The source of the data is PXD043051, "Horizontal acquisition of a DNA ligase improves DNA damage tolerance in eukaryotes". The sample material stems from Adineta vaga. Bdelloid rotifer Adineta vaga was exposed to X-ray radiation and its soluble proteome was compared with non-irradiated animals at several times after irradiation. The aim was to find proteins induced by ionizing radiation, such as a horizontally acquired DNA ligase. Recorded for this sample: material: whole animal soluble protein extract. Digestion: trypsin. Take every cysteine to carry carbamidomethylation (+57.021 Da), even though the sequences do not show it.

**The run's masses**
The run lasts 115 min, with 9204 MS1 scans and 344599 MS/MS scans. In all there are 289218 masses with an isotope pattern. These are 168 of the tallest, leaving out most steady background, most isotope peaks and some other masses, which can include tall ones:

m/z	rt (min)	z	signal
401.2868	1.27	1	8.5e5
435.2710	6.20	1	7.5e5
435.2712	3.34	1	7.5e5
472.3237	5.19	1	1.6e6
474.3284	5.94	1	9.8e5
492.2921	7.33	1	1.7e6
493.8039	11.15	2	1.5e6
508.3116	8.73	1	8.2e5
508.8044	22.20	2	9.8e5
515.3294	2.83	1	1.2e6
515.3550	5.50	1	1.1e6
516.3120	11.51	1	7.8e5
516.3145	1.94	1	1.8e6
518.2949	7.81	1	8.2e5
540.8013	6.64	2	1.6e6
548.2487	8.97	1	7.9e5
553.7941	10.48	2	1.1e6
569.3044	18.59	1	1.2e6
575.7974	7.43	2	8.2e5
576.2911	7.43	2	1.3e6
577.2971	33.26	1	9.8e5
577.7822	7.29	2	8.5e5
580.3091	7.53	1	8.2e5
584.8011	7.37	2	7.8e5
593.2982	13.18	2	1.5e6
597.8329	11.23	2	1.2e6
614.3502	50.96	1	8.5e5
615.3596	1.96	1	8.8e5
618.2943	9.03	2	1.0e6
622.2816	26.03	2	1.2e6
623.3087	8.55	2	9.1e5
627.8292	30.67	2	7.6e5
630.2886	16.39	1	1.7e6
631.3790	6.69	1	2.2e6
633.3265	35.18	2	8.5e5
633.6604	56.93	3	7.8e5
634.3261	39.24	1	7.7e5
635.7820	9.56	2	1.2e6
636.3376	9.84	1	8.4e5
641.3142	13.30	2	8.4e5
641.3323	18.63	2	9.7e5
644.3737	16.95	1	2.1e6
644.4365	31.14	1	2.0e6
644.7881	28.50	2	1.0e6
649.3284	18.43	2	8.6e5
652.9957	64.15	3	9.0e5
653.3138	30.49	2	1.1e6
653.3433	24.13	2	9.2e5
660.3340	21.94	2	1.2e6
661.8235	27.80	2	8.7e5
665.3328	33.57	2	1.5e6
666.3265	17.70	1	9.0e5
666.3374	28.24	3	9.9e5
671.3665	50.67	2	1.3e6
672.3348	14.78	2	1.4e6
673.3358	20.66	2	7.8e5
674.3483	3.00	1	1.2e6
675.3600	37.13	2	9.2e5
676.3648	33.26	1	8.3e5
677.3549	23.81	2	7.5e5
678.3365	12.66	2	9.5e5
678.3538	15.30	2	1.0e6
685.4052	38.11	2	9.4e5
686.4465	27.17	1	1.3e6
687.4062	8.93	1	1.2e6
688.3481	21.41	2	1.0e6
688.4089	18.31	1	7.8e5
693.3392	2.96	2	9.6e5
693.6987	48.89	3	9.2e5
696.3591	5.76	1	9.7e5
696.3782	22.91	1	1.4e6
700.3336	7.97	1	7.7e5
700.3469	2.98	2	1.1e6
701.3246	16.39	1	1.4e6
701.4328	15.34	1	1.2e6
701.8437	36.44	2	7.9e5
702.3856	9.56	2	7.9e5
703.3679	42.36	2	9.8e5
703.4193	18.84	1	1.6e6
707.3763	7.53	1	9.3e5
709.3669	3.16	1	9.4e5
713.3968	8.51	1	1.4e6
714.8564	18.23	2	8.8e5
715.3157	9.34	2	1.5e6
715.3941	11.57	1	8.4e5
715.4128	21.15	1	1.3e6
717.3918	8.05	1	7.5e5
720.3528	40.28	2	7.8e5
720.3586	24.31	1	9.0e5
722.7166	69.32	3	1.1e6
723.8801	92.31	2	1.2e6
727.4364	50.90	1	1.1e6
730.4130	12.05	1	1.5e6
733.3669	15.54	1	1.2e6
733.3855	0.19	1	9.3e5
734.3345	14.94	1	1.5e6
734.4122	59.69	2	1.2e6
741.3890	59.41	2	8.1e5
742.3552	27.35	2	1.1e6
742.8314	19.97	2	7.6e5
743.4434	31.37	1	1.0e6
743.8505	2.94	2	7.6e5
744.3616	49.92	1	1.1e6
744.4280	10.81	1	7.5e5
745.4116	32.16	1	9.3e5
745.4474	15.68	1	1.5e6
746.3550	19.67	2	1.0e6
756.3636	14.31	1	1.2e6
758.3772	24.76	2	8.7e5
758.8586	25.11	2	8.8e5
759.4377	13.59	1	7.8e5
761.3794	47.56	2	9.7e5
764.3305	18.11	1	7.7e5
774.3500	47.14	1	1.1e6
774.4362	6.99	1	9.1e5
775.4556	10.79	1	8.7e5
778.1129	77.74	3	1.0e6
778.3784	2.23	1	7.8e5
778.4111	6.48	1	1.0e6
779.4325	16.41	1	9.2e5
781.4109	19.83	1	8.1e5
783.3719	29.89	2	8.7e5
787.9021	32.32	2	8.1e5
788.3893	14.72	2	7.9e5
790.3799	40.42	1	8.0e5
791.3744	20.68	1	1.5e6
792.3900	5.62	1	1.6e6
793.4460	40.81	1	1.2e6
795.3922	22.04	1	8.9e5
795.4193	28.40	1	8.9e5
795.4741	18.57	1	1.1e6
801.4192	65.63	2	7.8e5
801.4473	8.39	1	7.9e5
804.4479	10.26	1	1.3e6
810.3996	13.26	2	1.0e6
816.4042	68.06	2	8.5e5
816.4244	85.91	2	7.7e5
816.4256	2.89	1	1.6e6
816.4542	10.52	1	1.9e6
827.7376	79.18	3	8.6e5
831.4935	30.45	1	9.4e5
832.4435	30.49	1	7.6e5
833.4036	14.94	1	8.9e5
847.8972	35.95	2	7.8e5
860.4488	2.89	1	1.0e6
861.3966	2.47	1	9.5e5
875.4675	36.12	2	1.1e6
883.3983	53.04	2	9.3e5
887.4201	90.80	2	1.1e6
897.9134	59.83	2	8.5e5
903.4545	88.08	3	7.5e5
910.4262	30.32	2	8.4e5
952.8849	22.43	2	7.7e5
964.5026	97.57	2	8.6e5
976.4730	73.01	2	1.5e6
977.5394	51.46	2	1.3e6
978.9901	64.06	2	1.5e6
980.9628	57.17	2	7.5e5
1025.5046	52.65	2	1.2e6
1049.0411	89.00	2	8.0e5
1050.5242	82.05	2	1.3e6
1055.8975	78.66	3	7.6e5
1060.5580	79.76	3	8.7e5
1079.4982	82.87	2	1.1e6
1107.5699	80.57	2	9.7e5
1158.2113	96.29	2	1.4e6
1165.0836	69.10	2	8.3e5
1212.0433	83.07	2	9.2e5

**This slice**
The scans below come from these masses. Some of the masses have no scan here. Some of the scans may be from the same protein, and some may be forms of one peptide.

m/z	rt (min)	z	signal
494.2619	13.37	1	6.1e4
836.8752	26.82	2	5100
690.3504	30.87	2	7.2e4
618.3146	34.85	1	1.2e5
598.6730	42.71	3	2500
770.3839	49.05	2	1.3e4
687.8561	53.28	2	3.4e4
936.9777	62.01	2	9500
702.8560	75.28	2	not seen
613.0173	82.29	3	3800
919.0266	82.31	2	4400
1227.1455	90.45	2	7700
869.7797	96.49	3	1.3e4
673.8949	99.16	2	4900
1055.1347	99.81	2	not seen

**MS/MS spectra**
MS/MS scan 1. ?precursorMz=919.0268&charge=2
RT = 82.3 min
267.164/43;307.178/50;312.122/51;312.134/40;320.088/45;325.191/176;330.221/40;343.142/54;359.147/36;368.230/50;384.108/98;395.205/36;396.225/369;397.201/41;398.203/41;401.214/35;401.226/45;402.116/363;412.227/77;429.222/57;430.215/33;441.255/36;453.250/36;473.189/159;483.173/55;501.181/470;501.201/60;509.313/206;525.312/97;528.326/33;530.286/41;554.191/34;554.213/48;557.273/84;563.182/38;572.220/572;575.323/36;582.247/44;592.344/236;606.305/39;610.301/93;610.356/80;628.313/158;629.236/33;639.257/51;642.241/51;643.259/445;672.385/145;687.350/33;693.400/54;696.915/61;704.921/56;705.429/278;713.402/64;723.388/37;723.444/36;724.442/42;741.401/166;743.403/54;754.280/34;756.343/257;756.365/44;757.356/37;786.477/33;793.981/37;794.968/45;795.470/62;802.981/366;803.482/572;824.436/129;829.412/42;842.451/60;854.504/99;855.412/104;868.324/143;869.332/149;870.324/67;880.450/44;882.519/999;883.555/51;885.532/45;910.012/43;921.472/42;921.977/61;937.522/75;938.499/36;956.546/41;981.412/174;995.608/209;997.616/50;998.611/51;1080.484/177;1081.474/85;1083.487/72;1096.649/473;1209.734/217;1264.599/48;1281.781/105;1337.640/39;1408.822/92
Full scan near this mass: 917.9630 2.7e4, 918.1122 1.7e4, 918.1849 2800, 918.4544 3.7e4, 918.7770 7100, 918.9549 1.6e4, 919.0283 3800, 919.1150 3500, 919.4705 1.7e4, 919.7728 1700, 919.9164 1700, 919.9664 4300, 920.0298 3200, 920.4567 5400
Possible peptides:
#1 MTPVQAITIPLFLQHK (prob. 0.99)
From: ATP-dependent RNA helicase (EDS130_LOCUS11285, A0A814BTF1, Adineta ricciae)
Peak identities: y3 +QHK 412.227; y4 +L 525.312; y5 +F 672.385; y7 +PL 882.519; y8 +I 995.608; y9 +T 1096.649; y10 +I 1209.734; y12 +QA 1408.822; y12++ 704.921; y14++ +PV 802.981; b4 429.222; b5 +Q 557.273; b6 +A 628.313; b7 +I 741.401; b8 +T 842.451; y3-NH3 395.205; y14-H2O++ 793.981; b3-H2O 312.134; b6-H2O 610.301; b7-H2O 723.388; b8-H2O 824.436; b9-H2O 937.522; b9-NH3 938.499; a7 713.402; p-H2O++ 910.012; internal PVQA 396.225; internal PVQAIT 610.356; y14++ 13C 803.482

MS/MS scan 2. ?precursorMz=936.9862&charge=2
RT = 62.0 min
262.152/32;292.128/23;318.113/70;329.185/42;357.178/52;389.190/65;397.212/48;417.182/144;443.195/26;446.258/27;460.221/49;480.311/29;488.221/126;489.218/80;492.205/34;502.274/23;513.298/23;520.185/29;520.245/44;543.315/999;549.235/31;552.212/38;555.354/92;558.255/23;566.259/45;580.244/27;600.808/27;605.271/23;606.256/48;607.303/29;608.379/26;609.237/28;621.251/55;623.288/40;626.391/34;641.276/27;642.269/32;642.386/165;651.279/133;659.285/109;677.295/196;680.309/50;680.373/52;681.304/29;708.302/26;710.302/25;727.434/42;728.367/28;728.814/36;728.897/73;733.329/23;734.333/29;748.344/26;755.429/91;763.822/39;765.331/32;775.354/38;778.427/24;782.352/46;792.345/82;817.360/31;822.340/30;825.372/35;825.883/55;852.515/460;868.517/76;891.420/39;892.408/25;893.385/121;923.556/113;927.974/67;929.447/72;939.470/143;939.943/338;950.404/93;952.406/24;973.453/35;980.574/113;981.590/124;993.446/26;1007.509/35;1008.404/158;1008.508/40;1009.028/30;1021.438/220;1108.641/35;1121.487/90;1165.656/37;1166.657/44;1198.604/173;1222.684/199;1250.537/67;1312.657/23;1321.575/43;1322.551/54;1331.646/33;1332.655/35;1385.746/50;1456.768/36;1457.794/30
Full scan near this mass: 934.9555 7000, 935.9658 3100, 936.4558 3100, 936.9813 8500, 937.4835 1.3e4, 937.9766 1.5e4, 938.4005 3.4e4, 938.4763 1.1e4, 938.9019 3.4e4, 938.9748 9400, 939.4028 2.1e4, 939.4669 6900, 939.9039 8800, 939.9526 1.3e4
Possible peptides:
#1 AMDVAYGGQGAPIVPIGEK (prob. 0.99)
From: Fe2OG dioxygenase domain-containing protein (VCS650_LOCUS21321, A0A814QRV3, Adineta steineri)
Peak identities: y4 446.258; y5 +P 543.315; y6 +V 642.386; y8 +PI 852.515; y9 +A 923.556; y10 +G 980.574; y11 +Q 1108.641; y12 +G 1165.656; y13 +G 1222.684; y14 +Y 1385.746; y15 +A 1456.768; y15++ 728.897; y16++ +V 778.427; b3 +AMD 318.113; b4 +V 417.182; b5 +A 488.221; b6 +Y 651.279; b7 +G 708.302; b8 +G 765.331; b9 +Q 893.385; b10 +G 950.404; b11 +A 1021.438; b14-H2O 1312.657; a5 460.221; a6 623.288; a7 680.309; a11 993.446; p-H2O++ 927.974; internal AYG 292.128; internal PIGE 397.212; y12 13C 1166.657

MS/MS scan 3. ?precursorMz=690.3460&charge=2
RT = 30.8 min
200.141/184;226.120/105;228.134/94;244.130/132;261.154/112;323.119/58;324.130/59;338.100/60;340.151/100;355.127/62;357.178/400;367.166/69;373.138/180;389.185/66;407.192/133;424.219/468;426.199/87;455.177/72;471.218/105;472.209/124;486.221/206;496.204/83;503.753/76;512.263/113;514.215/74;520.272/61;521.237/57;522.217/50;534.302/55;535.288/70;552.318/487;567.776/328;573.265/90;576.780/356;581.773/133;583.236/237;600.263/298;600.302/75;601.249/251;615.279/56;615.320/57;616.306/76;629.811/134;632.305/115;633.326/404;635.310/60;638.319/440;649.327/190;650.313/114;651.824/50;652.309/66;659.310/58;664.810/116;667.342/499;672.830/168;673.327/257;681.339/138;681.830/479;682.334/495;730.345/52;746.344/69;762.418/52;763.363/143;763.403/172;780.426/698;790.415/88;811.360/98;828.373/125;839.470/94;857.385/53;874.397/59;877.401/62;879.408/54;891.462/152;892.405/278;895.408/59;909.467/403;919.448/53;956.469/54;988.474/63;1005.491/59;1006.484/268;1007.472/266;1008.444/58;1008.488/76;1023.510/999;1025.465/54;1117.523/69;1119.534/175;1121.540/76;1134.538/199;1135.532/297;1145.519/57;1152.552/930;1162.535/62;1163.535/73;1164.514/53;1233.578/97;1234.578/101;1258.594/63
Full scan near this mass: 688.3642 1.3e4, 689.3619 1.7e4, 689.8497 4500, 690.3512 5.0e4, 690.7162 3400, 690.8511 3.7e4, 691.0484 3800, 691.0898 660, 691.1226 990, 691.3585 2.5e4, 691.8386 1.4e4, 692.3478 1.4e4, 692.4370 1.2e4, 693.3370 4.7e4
Possible peptides: unknown

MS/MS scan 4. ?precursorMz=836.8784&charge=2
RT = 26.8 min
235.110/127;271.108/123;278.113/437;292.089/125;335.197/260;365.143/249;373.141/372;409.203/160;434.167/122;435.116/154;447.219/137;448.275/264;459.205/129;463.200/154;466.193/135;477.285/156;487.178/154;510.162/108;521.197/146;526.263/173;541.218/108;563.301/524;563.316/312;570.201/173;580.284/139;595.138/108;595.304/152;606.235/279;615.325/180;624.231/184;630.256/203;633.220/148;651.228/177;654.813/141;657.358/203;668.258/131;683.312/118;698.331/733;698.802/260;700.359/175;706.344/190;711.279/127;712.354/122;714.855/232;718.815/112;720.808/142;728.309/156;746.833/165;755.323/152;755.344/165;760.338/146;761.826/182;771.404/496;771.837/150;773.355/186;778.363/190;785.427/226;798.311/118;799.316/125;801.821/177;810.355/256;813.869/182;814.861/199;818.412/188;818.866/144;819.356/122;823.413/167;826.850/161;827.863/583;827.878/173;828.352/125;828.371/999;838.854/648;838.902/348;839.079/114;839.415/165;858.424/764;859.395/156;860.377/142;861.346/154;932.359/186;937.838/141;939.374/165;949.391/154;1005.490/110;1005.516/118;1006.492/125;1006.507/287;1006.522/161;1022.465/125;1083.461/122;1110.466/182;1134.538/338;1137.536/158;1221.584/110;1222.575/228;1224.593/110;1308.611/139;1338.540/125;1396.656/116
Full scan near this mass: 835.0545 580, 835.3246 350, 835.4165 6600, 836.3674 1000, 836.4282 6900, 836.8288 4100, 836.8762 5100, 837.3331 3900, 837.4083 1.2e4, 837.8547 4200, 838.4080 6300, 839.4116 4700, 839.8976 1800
Possible peptides:
#1 YNSSSEFSAHDITSK (prob. 0.99)
From: DNA repair endonuclease XPF (IZO911_LOCUS14210, A0A814C948, Adineta steineri)
Peak identities: y3 +TSK 335.197; y4 +I 448.275; y5 +D 563.301; y6 +H 700.359; y7 +A 771.404; y8 +S 858.424; y9 +F 1005.490; y10 +E 1134.538; y11 +S 1221.584; y12 +S 1308.611; y12++ 654.813; y13++ +S 698.331; y14++ +N 755.344; b2 +YN 278.113; b3 +S 365.143; b6 +SSE 668.258; b10 1110.466; b12 +DI 1338.540; y14-NH3++ 746.833; b4-H2O 434.167; b5-H2O 521.197; b6-NH3 651.228; b14-NH3++ 755.323; p-H2O++ 827.878; p-NH3++ 828.371; y9 13C 1006.492

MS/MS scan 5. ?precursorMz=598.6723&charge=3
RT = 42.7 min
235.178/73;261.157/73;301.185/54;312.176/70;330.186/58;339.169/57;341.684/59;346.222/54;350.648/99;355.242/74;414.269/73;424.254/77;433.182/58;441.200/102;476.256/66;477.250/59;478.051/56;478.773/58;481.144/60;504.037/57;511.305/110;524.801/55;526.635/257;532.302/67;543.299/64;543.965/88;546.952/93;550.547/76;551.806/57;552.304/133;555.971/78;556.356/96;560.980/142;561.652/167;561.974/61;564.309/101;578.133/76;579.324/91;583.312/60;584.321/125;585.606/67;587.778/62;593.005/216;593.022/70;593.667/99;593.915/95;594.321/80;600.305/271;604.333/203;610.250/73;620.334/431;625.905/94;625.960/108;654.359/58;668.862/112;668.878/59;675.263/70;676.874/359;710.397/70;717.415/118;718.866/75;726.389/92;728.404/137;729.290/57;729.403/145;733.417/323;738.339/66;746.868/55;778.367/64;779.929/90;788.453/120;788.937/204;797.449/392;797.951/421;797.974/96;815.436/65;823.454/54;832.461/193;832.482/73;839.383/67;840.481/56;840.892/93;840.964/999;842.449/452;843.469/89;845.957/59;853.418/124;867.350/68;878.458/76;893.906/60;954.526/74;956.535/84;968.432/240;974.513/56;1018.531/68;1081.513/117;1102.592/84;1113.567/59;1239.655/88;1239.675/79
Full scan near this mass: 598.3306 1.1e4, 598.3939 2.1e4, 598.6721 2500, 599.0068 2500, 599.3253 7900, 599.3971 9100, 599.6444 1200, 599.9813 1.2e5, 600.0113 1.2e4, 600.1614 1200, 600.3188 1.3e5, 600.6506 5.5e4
Possible peptides:
#1 LSQLIHFINEQRPAK (prob. 0.99)
From: a variant or close relative of ATP-dependent RNA helicase (EDS130_LOCUS11285, A0A814BTF1, Adineta ricciae)
Peak identities: y6 728.404; y7 +N 842.449; y9 +FI 1102.592; y9++ 551.806; y10 +H 1239.655; y10++ 620.334; y11++ +I 676.874; y12++ +L 733.417; y13++ +Q 797.449; y14++ +S 840.964; y14+++ 560.980; b13++ 788.937; y6-H2O 710.397; y9-NH3++ 543.299; y13-H2O++ 788.453; y14-NH3++ 832.461; b4-H2O 424.254; b9-H2O++ 524.801; b13-H2O++ 779.929; a3 301.185; p-NH3+++ 593.005; internal LIHF 511.305; y13++ 13C 797.951

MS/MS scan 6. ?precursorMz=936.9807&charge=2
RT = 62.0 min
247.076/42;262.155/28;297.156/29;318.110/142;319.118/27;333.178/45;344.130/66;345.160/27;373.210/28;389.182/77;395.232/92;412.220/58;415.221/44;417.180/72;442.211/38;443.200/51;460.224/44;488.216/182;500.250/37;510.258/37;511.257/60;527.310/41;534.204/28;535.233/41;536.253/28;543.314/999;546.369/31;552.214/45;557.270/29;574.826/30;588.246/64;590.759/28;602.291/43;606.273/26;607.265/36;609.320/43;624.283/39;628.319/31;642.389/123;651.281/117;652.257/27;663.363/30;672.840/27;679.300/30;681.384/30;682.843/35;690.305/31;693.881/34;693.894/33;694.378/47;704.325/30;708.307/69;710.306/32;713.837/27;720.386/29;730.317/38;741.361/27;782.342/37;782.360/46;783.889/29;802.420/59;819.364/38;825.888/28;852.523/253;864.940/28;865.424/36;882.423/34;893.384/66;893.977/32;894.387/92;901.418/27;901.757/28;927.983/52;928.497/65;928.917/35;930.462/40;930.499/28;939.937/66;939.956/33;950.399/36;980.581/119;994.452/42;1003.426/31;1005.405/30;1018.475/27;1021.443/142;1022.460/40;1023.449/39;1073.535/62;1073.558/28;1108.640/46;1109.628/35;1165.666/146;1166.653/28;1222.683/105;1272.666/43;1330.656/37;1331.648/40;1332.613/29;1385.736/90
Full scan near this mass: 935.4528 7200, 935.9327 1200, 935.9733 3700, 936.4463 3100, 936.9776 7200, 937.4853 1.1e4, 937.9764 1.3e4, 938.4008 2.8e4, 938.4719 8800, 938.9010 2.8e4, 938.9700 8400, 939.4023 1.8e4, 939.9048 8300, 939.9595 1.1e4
Same precursor as scan 2 and at about the same time. Shared peaks include that scan's y5, y6, y8, y10, y11, y12, y13 and y14.
Possible peptides:
#1 AMDVAYGGQGAPIVPIGEK (prob. 0.99)
From: Fe2OG dioxygenase domain-containing protein (VCS650_LOCUS21321, A0A814QRV3, Adineta steineri)
Peak identities: y3 +GEK 333.178; y5 +PI 543.314; y6 +V 642.389; y8 +PI 852.523; y10 +GA 980.581; y11 +Q 1108.640; y12 +G 1165.666; y13 +G 1222.683; y14 +Y 1385.736; b3 +AMD 318.110; b4 +V 417.180; b5 +A 488.216; b6 +Y 651.281; b7 +G 708.307; b9 +GQ 893.384; b10 +G 950.399; b11 +A 1021.443; b14 +PIV 1330.656; y12-NH3++ 574.826; y15-NH3++ 720.386; b7-H2O 690.305; b11-H2O 1003.426; a5 460.224; p-H2O++ 927.983; internal MD 247.076

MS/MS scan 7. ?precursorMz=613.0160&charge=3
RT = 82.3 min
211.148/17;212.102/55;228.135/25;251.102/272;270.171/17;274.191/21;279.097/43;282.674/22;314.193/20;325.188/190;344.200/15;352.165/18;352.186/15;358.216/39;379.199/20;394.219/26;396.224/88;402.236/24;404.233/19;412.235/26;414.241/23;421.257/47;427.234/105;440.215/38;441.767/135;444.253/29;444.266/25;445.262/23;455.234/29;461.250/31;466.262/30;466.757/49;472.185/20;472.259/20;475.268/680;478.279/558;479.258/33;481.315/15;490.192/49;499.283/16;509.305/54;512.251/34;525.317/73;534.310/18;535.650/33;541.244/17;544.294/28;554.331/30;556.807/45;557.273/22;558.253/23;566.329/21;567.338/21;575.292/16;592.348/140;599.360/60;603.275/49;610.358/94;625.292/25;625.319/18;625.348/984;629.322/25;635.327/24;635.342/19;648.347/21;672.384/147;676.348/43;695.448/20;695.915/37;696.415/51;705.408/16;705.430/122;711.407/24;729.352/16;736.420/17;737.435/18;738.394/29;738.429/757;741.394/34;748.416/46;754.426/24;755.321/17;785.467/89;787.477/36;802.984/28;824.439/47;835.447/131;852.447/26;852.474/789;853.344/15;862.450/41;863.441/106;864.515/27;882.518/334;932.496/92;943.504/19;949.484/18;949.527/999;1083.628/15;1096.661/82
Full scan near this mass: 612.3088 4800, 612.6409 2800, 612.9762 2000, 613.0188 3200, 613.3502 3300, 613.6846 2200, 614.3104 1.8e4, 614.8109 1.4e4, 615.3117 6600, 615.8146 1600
The same neutral mass as scan 1, at another charge and at about the same time. Shared peaks include scan 1's b5, b7, y3, y4, y5, y7, y9 and y14++.
Possible peptides:
#1 MTPVQAITIPLFLQHK (prob. 0.90)
From: ATP-dependent RNA helicase (EDS130_LOCUS11285, A0A814BTF1, Adineta ricciae)
Peak identities: y3 +QHK 412.235; y4 +L 525.317; y5 +F 672.384; y6 +L 785.467; y7 +P 882.518; y7++ 441.767; y9 +TI 1096.661; y14++ 802.984; b5 557.273; b7 +AI 741.394; y3-H2O 394.219; y12-H2O++ 695.915; y12-NH3++ 696.415; b8-H2O 824.439

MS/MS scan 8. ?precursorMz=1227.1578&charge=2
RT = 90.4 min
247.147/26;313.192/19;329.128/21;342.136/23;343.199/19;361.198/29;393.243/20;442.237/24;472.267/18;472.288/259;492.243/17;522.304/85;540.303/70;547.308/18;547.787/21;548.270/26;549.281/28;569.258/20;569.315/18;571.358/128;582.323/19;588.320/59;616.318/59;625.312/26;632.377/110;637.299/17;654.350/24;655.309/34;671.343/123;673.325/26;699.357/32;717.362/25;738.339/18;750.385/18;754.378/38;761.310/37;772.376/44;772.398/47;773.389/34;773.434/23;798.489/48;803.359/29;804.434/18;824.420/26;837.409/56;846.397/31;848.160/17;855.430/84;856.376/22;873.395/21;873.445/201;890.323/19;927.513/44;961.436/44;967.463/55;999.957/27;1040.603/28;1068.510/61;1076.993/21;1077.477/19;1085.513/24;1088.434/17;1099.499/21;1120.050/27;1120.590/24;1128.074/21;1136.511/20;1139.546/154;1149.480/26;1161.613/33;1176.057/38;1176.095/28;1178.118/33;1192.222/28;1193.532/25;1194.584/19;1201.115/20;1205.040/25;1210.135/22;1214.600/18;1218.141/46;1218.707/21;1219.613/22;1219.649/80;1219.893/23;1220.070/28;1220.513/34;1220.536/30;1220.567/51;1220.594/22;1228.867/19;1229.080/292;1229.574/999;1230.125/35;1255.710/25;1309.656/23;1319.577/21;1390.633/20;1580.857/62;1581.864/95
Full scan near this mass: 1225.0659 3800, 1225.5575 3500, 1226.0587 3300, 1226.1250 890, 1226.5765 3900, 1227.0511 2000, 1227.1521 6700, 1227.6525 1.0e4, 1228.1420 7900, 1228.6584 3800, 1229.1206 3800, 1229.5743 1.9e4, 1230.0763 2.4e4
Possible peptides:
#1 VPLTEMTTPDINTIENVIPTVR (prob. 0.85)
From: ATP-dependent RNA helicase (EDS130_LOCUS11285, A0A814BTF1, Adineta ricciae)
Peak identities: y4 472.288; y7 +NVI 798.489; y8 +E 927.513; y9 +I 1040.603; y11 +NT 1255.710; y14 +PDI 1580.857; b5 540.303; b6 +M 671.343; b7 +T 772.398; b8 +T 873.445; b10 +PD 1085.513; y20-NH3++ 1120.590; b4-H2O 393.243; b7-H2O 754.378; b8-H2O 855.430; p-H2O++ 1218.141; internal PDINTI 654.350; internal PLTEMT 673.325; y14 13C 1581.864

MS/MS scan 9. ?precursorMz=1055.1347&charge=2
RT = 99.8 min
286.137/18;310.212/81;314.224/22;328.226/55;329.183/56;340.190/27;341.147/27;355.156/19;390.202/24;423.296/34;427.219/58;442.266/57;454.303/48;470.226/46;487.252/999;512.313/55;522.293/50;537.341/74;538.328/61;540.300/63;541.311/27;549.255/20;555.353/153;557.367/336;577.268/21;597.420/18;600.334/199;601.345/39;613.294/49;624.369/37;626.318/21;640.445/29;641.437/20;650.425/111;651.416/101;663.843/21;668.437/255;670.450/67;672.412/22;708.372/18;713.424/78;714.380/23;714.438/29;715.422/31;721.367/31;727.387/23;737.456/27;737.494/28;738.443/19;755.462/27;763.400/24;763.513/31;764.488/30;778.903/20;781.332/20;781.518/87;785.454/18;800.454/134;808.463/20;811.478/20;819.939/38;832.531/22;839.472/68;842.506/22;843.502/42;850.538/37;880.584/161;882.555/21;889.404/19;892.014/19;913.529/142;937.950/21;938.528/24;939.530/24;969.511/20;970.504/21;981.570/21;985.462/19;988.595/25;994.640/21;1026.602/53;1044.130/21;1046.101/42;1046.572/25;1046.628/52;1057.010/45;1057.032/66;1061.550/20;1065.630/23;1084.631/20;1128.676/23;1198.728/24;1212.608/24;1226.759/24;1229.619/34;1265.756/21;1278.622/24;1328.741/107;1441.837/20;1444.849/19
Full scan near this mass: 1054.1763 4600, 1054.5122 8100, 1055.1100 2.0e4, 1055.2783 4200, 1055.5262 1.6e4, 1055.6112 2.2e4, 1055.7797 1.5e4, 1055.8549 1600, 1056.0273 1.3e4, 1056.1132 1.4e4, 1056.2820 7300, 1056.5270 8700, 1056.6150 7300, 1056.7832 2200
Possible peptides: unknown

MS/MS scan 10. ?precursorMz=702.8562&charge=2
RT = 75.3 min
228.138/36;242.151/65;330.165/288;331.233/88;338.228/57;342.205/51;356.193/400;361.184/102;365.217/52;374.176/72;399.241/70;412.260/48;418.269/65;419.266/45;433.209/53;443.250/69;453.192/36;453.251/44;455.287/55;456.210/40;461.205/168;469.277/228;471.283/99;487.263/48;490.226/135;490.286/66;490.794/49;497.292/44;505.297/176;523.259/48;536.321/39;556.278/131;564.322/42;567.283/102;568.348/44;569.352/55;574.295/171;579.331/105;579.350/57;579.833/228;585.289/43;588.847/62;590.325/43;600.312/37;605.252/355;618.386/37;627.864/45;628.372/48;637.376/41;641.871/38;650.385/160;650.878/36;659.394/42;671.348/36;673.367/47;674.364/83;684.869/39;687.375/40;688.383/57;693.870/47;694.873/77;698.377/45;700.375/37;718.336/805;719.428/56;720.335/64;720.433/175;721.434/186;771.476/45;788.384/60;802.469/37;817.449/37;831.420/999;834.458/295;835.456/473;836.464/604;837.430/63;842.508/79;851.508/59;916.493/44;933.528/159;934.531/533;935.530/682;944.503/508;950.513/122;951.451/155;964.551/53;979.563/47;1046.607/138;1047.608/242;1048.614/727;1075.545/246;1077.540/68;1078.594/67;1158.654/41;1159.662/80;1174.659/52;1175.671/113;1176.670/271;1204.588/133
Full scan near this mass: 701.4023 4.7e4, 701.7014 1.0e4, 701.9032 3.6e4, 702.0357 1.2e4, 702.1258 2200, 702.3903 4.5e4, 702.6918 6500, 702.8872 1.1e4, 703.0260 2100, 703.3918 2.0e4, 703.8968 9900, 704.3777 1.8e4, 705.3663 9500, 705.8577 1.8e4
Possible peptides:
#1 SLEMLILDEADR (prob. 0.99)
From: ATP-dependent RNA helicase (EDS130_LOCUS11285, A0A814BTF1, Adineta ricciae)
Peak identities: y3 +ADR 361.184; y4 +E 490.226; y5 +D 605.252; y6 +L 718.336; y7 +I 831.420; y8 +L 944.503; y9 +M 1075.545; y10 +E 1204.588; b3 +SLE 330.165; b4 +M 461.205; b5 +L 574.295; b6 +I 687.375; b5-H2O 556.278; a4 433.209; internal ILD 342.205; internal LEM 374.176; internal LILD 455.287
Probable co-eluting peptide: NLQLVDTLSSIAK, 2+, precursor 701.40. Ions: y3 331.233; b3 356.193; y4 418.269; b4 469.277; y5 505.297; b5 568.348; y6 618.386; y7 719.428; y8 834.458; y9 933.528; y10 1046.607; y11 1174.659

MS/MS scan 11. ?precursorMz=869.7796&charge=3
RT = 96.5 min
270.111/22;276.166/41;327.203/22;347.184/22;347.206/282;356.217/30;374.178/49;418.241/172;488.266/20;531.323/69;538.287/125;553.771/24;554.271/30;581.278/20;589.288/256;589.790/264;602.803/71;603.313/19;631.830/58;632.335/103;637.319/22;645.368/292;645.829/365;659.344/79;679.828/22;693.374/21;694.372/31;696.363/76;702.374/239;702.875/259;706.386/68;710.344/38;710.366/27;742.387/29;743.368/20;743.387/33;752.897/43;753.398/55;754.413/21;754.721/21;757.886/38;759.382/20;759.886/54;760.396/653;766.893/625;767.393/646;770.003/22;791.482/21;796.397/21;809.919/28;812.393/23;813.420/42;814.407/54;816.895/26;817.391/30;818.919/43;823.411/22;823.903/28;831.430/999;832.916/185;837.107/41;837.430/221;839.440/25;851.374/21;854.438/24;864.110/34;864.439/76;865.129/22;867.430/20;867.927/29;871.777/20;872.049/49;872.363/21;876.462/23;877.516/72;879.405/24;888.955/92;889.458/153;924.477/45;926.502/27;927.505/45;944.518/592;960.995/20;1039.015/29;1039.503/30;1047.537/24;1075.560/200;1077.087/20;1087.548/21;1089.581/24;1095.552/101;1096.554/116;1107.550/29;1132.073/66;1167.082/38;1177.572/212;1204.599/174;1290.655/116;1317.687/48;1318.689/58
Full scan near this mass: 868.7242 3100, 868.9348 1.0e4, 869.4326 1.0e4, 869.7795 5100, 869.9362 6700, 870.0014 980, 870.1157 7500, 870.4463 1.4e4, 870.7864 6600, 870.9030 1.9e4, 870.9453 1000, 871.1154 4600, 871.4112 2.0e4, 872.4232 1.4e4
Relative to scan 10, the neutral mass is about 1202.62 Da heavier. Recurring here: that scan's y7, y8 and y10.
Possible peptides:
#1 TDSFNLVANLKSLEMLILDEADR (prob. 0.55)
From: a variant or close relative of ATP-dependent RNA helicase (EDS130_LOCUS11285, A0A814BTF1, Adineta ricciae), if the peptide is right
Peak identities: y7 831.430; y8 +L 944.518; y9++ +M 538.287; y10 +E 1204.599; y10++ 602.803; y11 +L 1317.687; y11++ 659.344; y12++ +S 702.875; b10 1075.560; b12 +KS 1290.655; b12++ 645.829; b13++ +L 702.374; b14++ +E 766.893; b16++ +ML 888.955; y7-H2O 813.420; y7-NH3 814.407; y8-H2O 926.502; b7-H2O 759.382; b12-NH3++ 637.319; b13-H2O++ 693.374; b14-H2O++ 757.886; b15-H2O++ 823.411; b15-NH3++ 823.903; p-NH3+++ 864.110; internal NLV 327.203; internal LEM 374.178; b14++ 13C 767.393; p-NH3+++ 13C 864.439; b16++ 13C 889.458; y11 13C 1318.689

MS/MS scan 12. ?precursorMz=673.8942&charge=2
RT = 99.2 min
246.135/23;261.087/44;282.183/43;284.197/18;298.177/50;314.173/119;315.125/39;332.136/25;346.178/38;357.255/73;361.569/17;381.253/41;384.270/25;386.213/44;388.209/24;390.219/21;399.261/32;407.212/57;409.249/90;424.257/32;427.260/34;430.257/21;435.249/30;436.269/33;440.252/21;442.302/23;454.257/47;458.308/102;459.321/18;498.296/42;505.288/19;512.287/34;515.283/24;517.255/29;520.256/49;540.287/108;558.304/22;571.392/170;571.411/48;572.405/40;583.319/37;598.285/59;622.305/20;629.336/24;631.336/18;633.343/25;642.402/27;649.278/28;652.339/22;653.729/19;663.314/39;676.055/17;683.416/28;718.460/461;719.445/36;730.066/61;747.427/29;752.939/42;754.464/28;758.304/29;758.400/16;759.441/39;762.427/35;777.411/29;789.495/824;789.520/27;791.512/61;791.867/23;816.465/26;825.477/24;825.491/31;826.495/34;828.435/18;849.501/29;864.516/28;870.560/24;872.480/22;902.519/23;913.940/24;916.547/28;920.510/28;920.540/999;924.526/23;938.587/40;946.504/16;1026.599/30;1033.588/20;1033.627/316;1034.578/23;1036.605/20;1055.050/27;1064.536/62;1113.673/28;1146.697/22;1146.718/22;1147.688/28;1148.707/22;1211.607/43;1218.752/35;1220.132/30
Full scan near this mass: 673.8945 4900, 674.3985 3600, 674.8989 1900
Possible peptides:
#1 EALIMAFIGLLR (prob. 0.99)
From: Fe2OG dioxygenase domain-containing protein (VCS650_LOCUS21321, A0A814QRV3, Adineta steineri)
Peak identities: y4 458.308; y5 +I 571.392; y6 +F 718.460; y7 +A 789.495; y8 +M 920.540; y9 +I 1033.627; y10 +L 1146.697; b3 +EAL 314.173; b4 +I 427.260; b5 +M 558.304; b6 +A 629.336; b9 +FIG 946.504; b4-H2O 409.249; b5-H2O 540.287; b7-H2O 758.400; a4 399.261; internal IGL 284.197

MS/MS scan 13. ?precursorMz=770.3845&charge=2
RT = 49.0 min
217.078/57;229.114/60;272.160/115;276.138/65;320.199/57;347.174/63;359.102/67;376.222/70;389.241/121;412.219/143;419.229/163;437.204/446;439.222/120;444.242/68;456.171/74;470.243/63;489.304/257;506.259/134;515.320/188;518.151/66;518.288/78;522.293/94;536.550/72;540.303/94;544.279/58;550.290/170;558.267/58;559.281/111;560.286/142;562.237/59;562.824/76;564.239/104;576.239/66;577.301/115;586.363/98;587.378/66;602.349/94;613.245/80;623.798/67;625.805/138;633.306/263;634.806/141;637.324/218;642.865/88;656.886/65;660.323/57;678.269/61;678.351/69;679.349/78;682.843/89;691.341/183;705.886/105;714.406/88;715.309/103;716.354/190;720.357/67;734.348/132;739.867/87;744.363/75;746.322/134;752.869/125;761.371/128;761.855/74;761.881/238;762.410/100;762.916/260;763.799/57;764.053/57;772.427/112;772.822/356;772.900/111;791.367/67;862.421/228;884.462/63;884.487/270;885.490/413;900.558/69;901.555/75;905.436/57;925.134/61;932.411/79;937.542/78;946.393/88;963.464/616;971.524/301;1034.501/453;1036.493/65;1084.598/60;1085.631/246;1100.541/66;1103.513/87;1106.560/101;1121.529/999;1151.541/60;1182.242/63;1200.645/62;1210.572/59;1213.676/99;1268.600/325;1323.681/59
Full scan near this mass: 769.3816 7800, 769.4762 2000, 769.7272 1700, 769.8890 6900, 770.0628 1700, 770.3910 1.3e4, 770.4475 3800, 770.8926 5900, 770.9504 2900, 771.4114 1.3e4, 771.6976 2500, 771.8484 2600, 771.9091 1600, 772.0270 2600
Possible peptides:
#1 TGLFSATQTDELEK (prob. 0.99)
From: ATP-dependent RNA helicase (EDS130_LOCUS11285, A0A814BTF1, Adineta ricciae)
Peak identities: y3 +LEK 389.241; y4 +E 518.288; y5 +D 633.306; y6 +T 734.348; y7 +Q 862.421; y8 +T 963.464; y9 +A 1034.501; y10 +S 1121.529; y11 +F 1268.600; y11++ 634.806; y12++ +L 691.341; b3 +TGL 272.160; b4 +F 419.229; b5 +S 506.259; b6 +A 577.301; b7 +T 678.351; b11 1151.541; y6-H2O 716.354; y10-H2O 1103.513; y11-H2O++ 625.805; y12-NH3++ 682.843; b6-H2O 559.281; b7-H2O 660.323; p-H2O++ 761.371; p-NH3++ 761.855

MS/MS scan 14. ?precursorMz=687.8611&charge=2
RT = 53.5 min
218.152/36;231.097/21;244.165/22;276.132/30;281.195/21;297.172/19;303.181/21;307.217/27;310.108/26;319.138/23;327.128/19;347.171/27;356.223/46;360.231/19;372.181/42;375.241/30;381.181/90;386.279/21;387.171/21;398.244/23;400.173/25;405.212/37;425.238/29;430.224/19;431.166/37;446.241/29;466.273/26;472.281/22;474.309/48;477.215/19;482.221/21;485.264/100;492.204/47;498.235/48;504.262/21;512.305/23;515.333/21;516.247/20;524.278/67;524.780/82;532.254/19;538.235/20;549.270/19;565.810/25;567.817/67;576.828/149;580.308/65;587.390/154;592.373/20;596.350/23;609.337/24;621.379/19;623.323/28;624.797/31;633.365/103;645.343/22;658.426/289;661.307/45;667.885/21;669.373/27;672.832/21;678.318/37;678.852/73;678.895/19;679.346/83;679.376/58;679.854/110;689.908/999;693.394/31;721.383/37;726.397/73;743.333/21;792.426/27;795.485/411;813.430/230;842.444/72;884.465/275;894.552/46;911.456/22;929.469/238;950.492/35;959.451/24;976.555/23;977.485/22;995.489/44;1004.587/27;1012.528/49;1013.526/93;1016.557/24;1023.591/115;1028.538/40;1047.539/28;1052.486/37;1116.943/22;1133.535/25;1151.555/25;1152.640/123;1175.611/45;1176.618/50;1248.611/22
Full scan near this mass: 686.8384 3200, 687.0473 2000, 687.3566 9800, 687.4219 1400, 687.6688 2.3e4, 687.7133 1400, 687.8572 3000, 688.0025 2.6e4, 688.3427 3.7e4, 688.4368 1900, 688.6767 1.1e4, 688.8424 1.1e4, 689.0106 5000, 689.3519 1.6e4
Possible peptides:
#1 QAFVSYVQAYAK (prob. 0.90)
From: ATP-dependent RNA helicase (EDS130_LOCUS11285, A0A814BTF1, Adineta ricciae)
Peak identities: y2 +AK 218.152; y5 +QAY 580.308; y6 +V 679.376; y7 +Y 842.444; y8 +S 929.469; y9 +V 1028.538; y10 +F 1175.611; b3 +QAF 347.171; b4 +V 446.241; y8-H2O 911.456; b5-NH3 516.247; b6-H2O 678.318; b9-NH3 977.485; p-H2O++ 678.852; p-NH3++ 679.346; y10 13C 1176.618

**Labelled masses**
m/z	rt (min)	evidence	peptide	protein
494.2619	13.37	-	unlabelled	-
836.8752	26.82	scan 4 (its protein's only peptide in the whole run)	YNSSSEFSAHDITSK	DNA repair endonuclease XPF (A0A814C948) (rests on one peptide)
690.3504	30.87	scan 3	unlabelled	-
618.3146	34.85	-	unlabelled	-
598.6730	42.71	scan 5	LSQLIHFINEQRPAK	a variant or close relative of ATP-dependent RNA helicase (A0A814BTF1)
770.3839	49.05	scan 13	TGLFSATQTDELEK	ATP-dependent RNA helicase (A0A814BTF1)
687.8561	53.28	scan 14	QAFVSYVQAYAK	ATP-dependent RNA helicase (A0A814BTF1)
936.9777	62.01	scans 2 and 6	AMDVAYGGQGAPIVPIGEK	Fe2OG dioxygenase domain-containing protein (A0A814QRV3)
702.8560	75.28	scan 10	SLEMLILDEADR	ATP-dependent RNA helicase (A0A814BTF1)
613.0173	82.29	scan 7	MTPVQAITIPLFLQHK	ATP-dependent RNA helicase (A0A814BTF1)
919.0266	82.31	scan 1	MTPVQAITIPLFLQHK	ATP-dependent RNA helicase (A0A814BTF1)
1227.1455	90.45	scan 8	VPLTEMTTPDINTIENVIPTVR	ATP-dependent RNA helicase (A0A814BTF1)
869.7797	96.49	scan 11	TDSFNLVANLKSLEMLILDEADR (uncertain)	a variant or close relative of ATP-dependent RNA helicase (A0A814BTF1), if the peptide is right
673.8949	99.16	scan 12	EALIMAFIGLLR	Fe2OG dioxygenase domain-containing protein (A0A814QRV3)
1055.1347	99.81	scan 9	unlabelled	-

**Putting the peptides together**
- Scans 1, 5, 7, 8, 10, 13 and 14: 6 peptides of ATP-dependent RNA helicase (EDS130_LOCUS11285, A0A814BTF1, Adineta ricciae) or of its close relatives. Scan 11 may belong here too.
- Scans 2, 6 and 12: 2 peptides of Fe2OG dioxygenase domain-containing protein (VCS650_LOCUS21321, A0A814QRV3, Adineta steineri). These scans cover residues 679-697 and 877-888 of its 914 residues.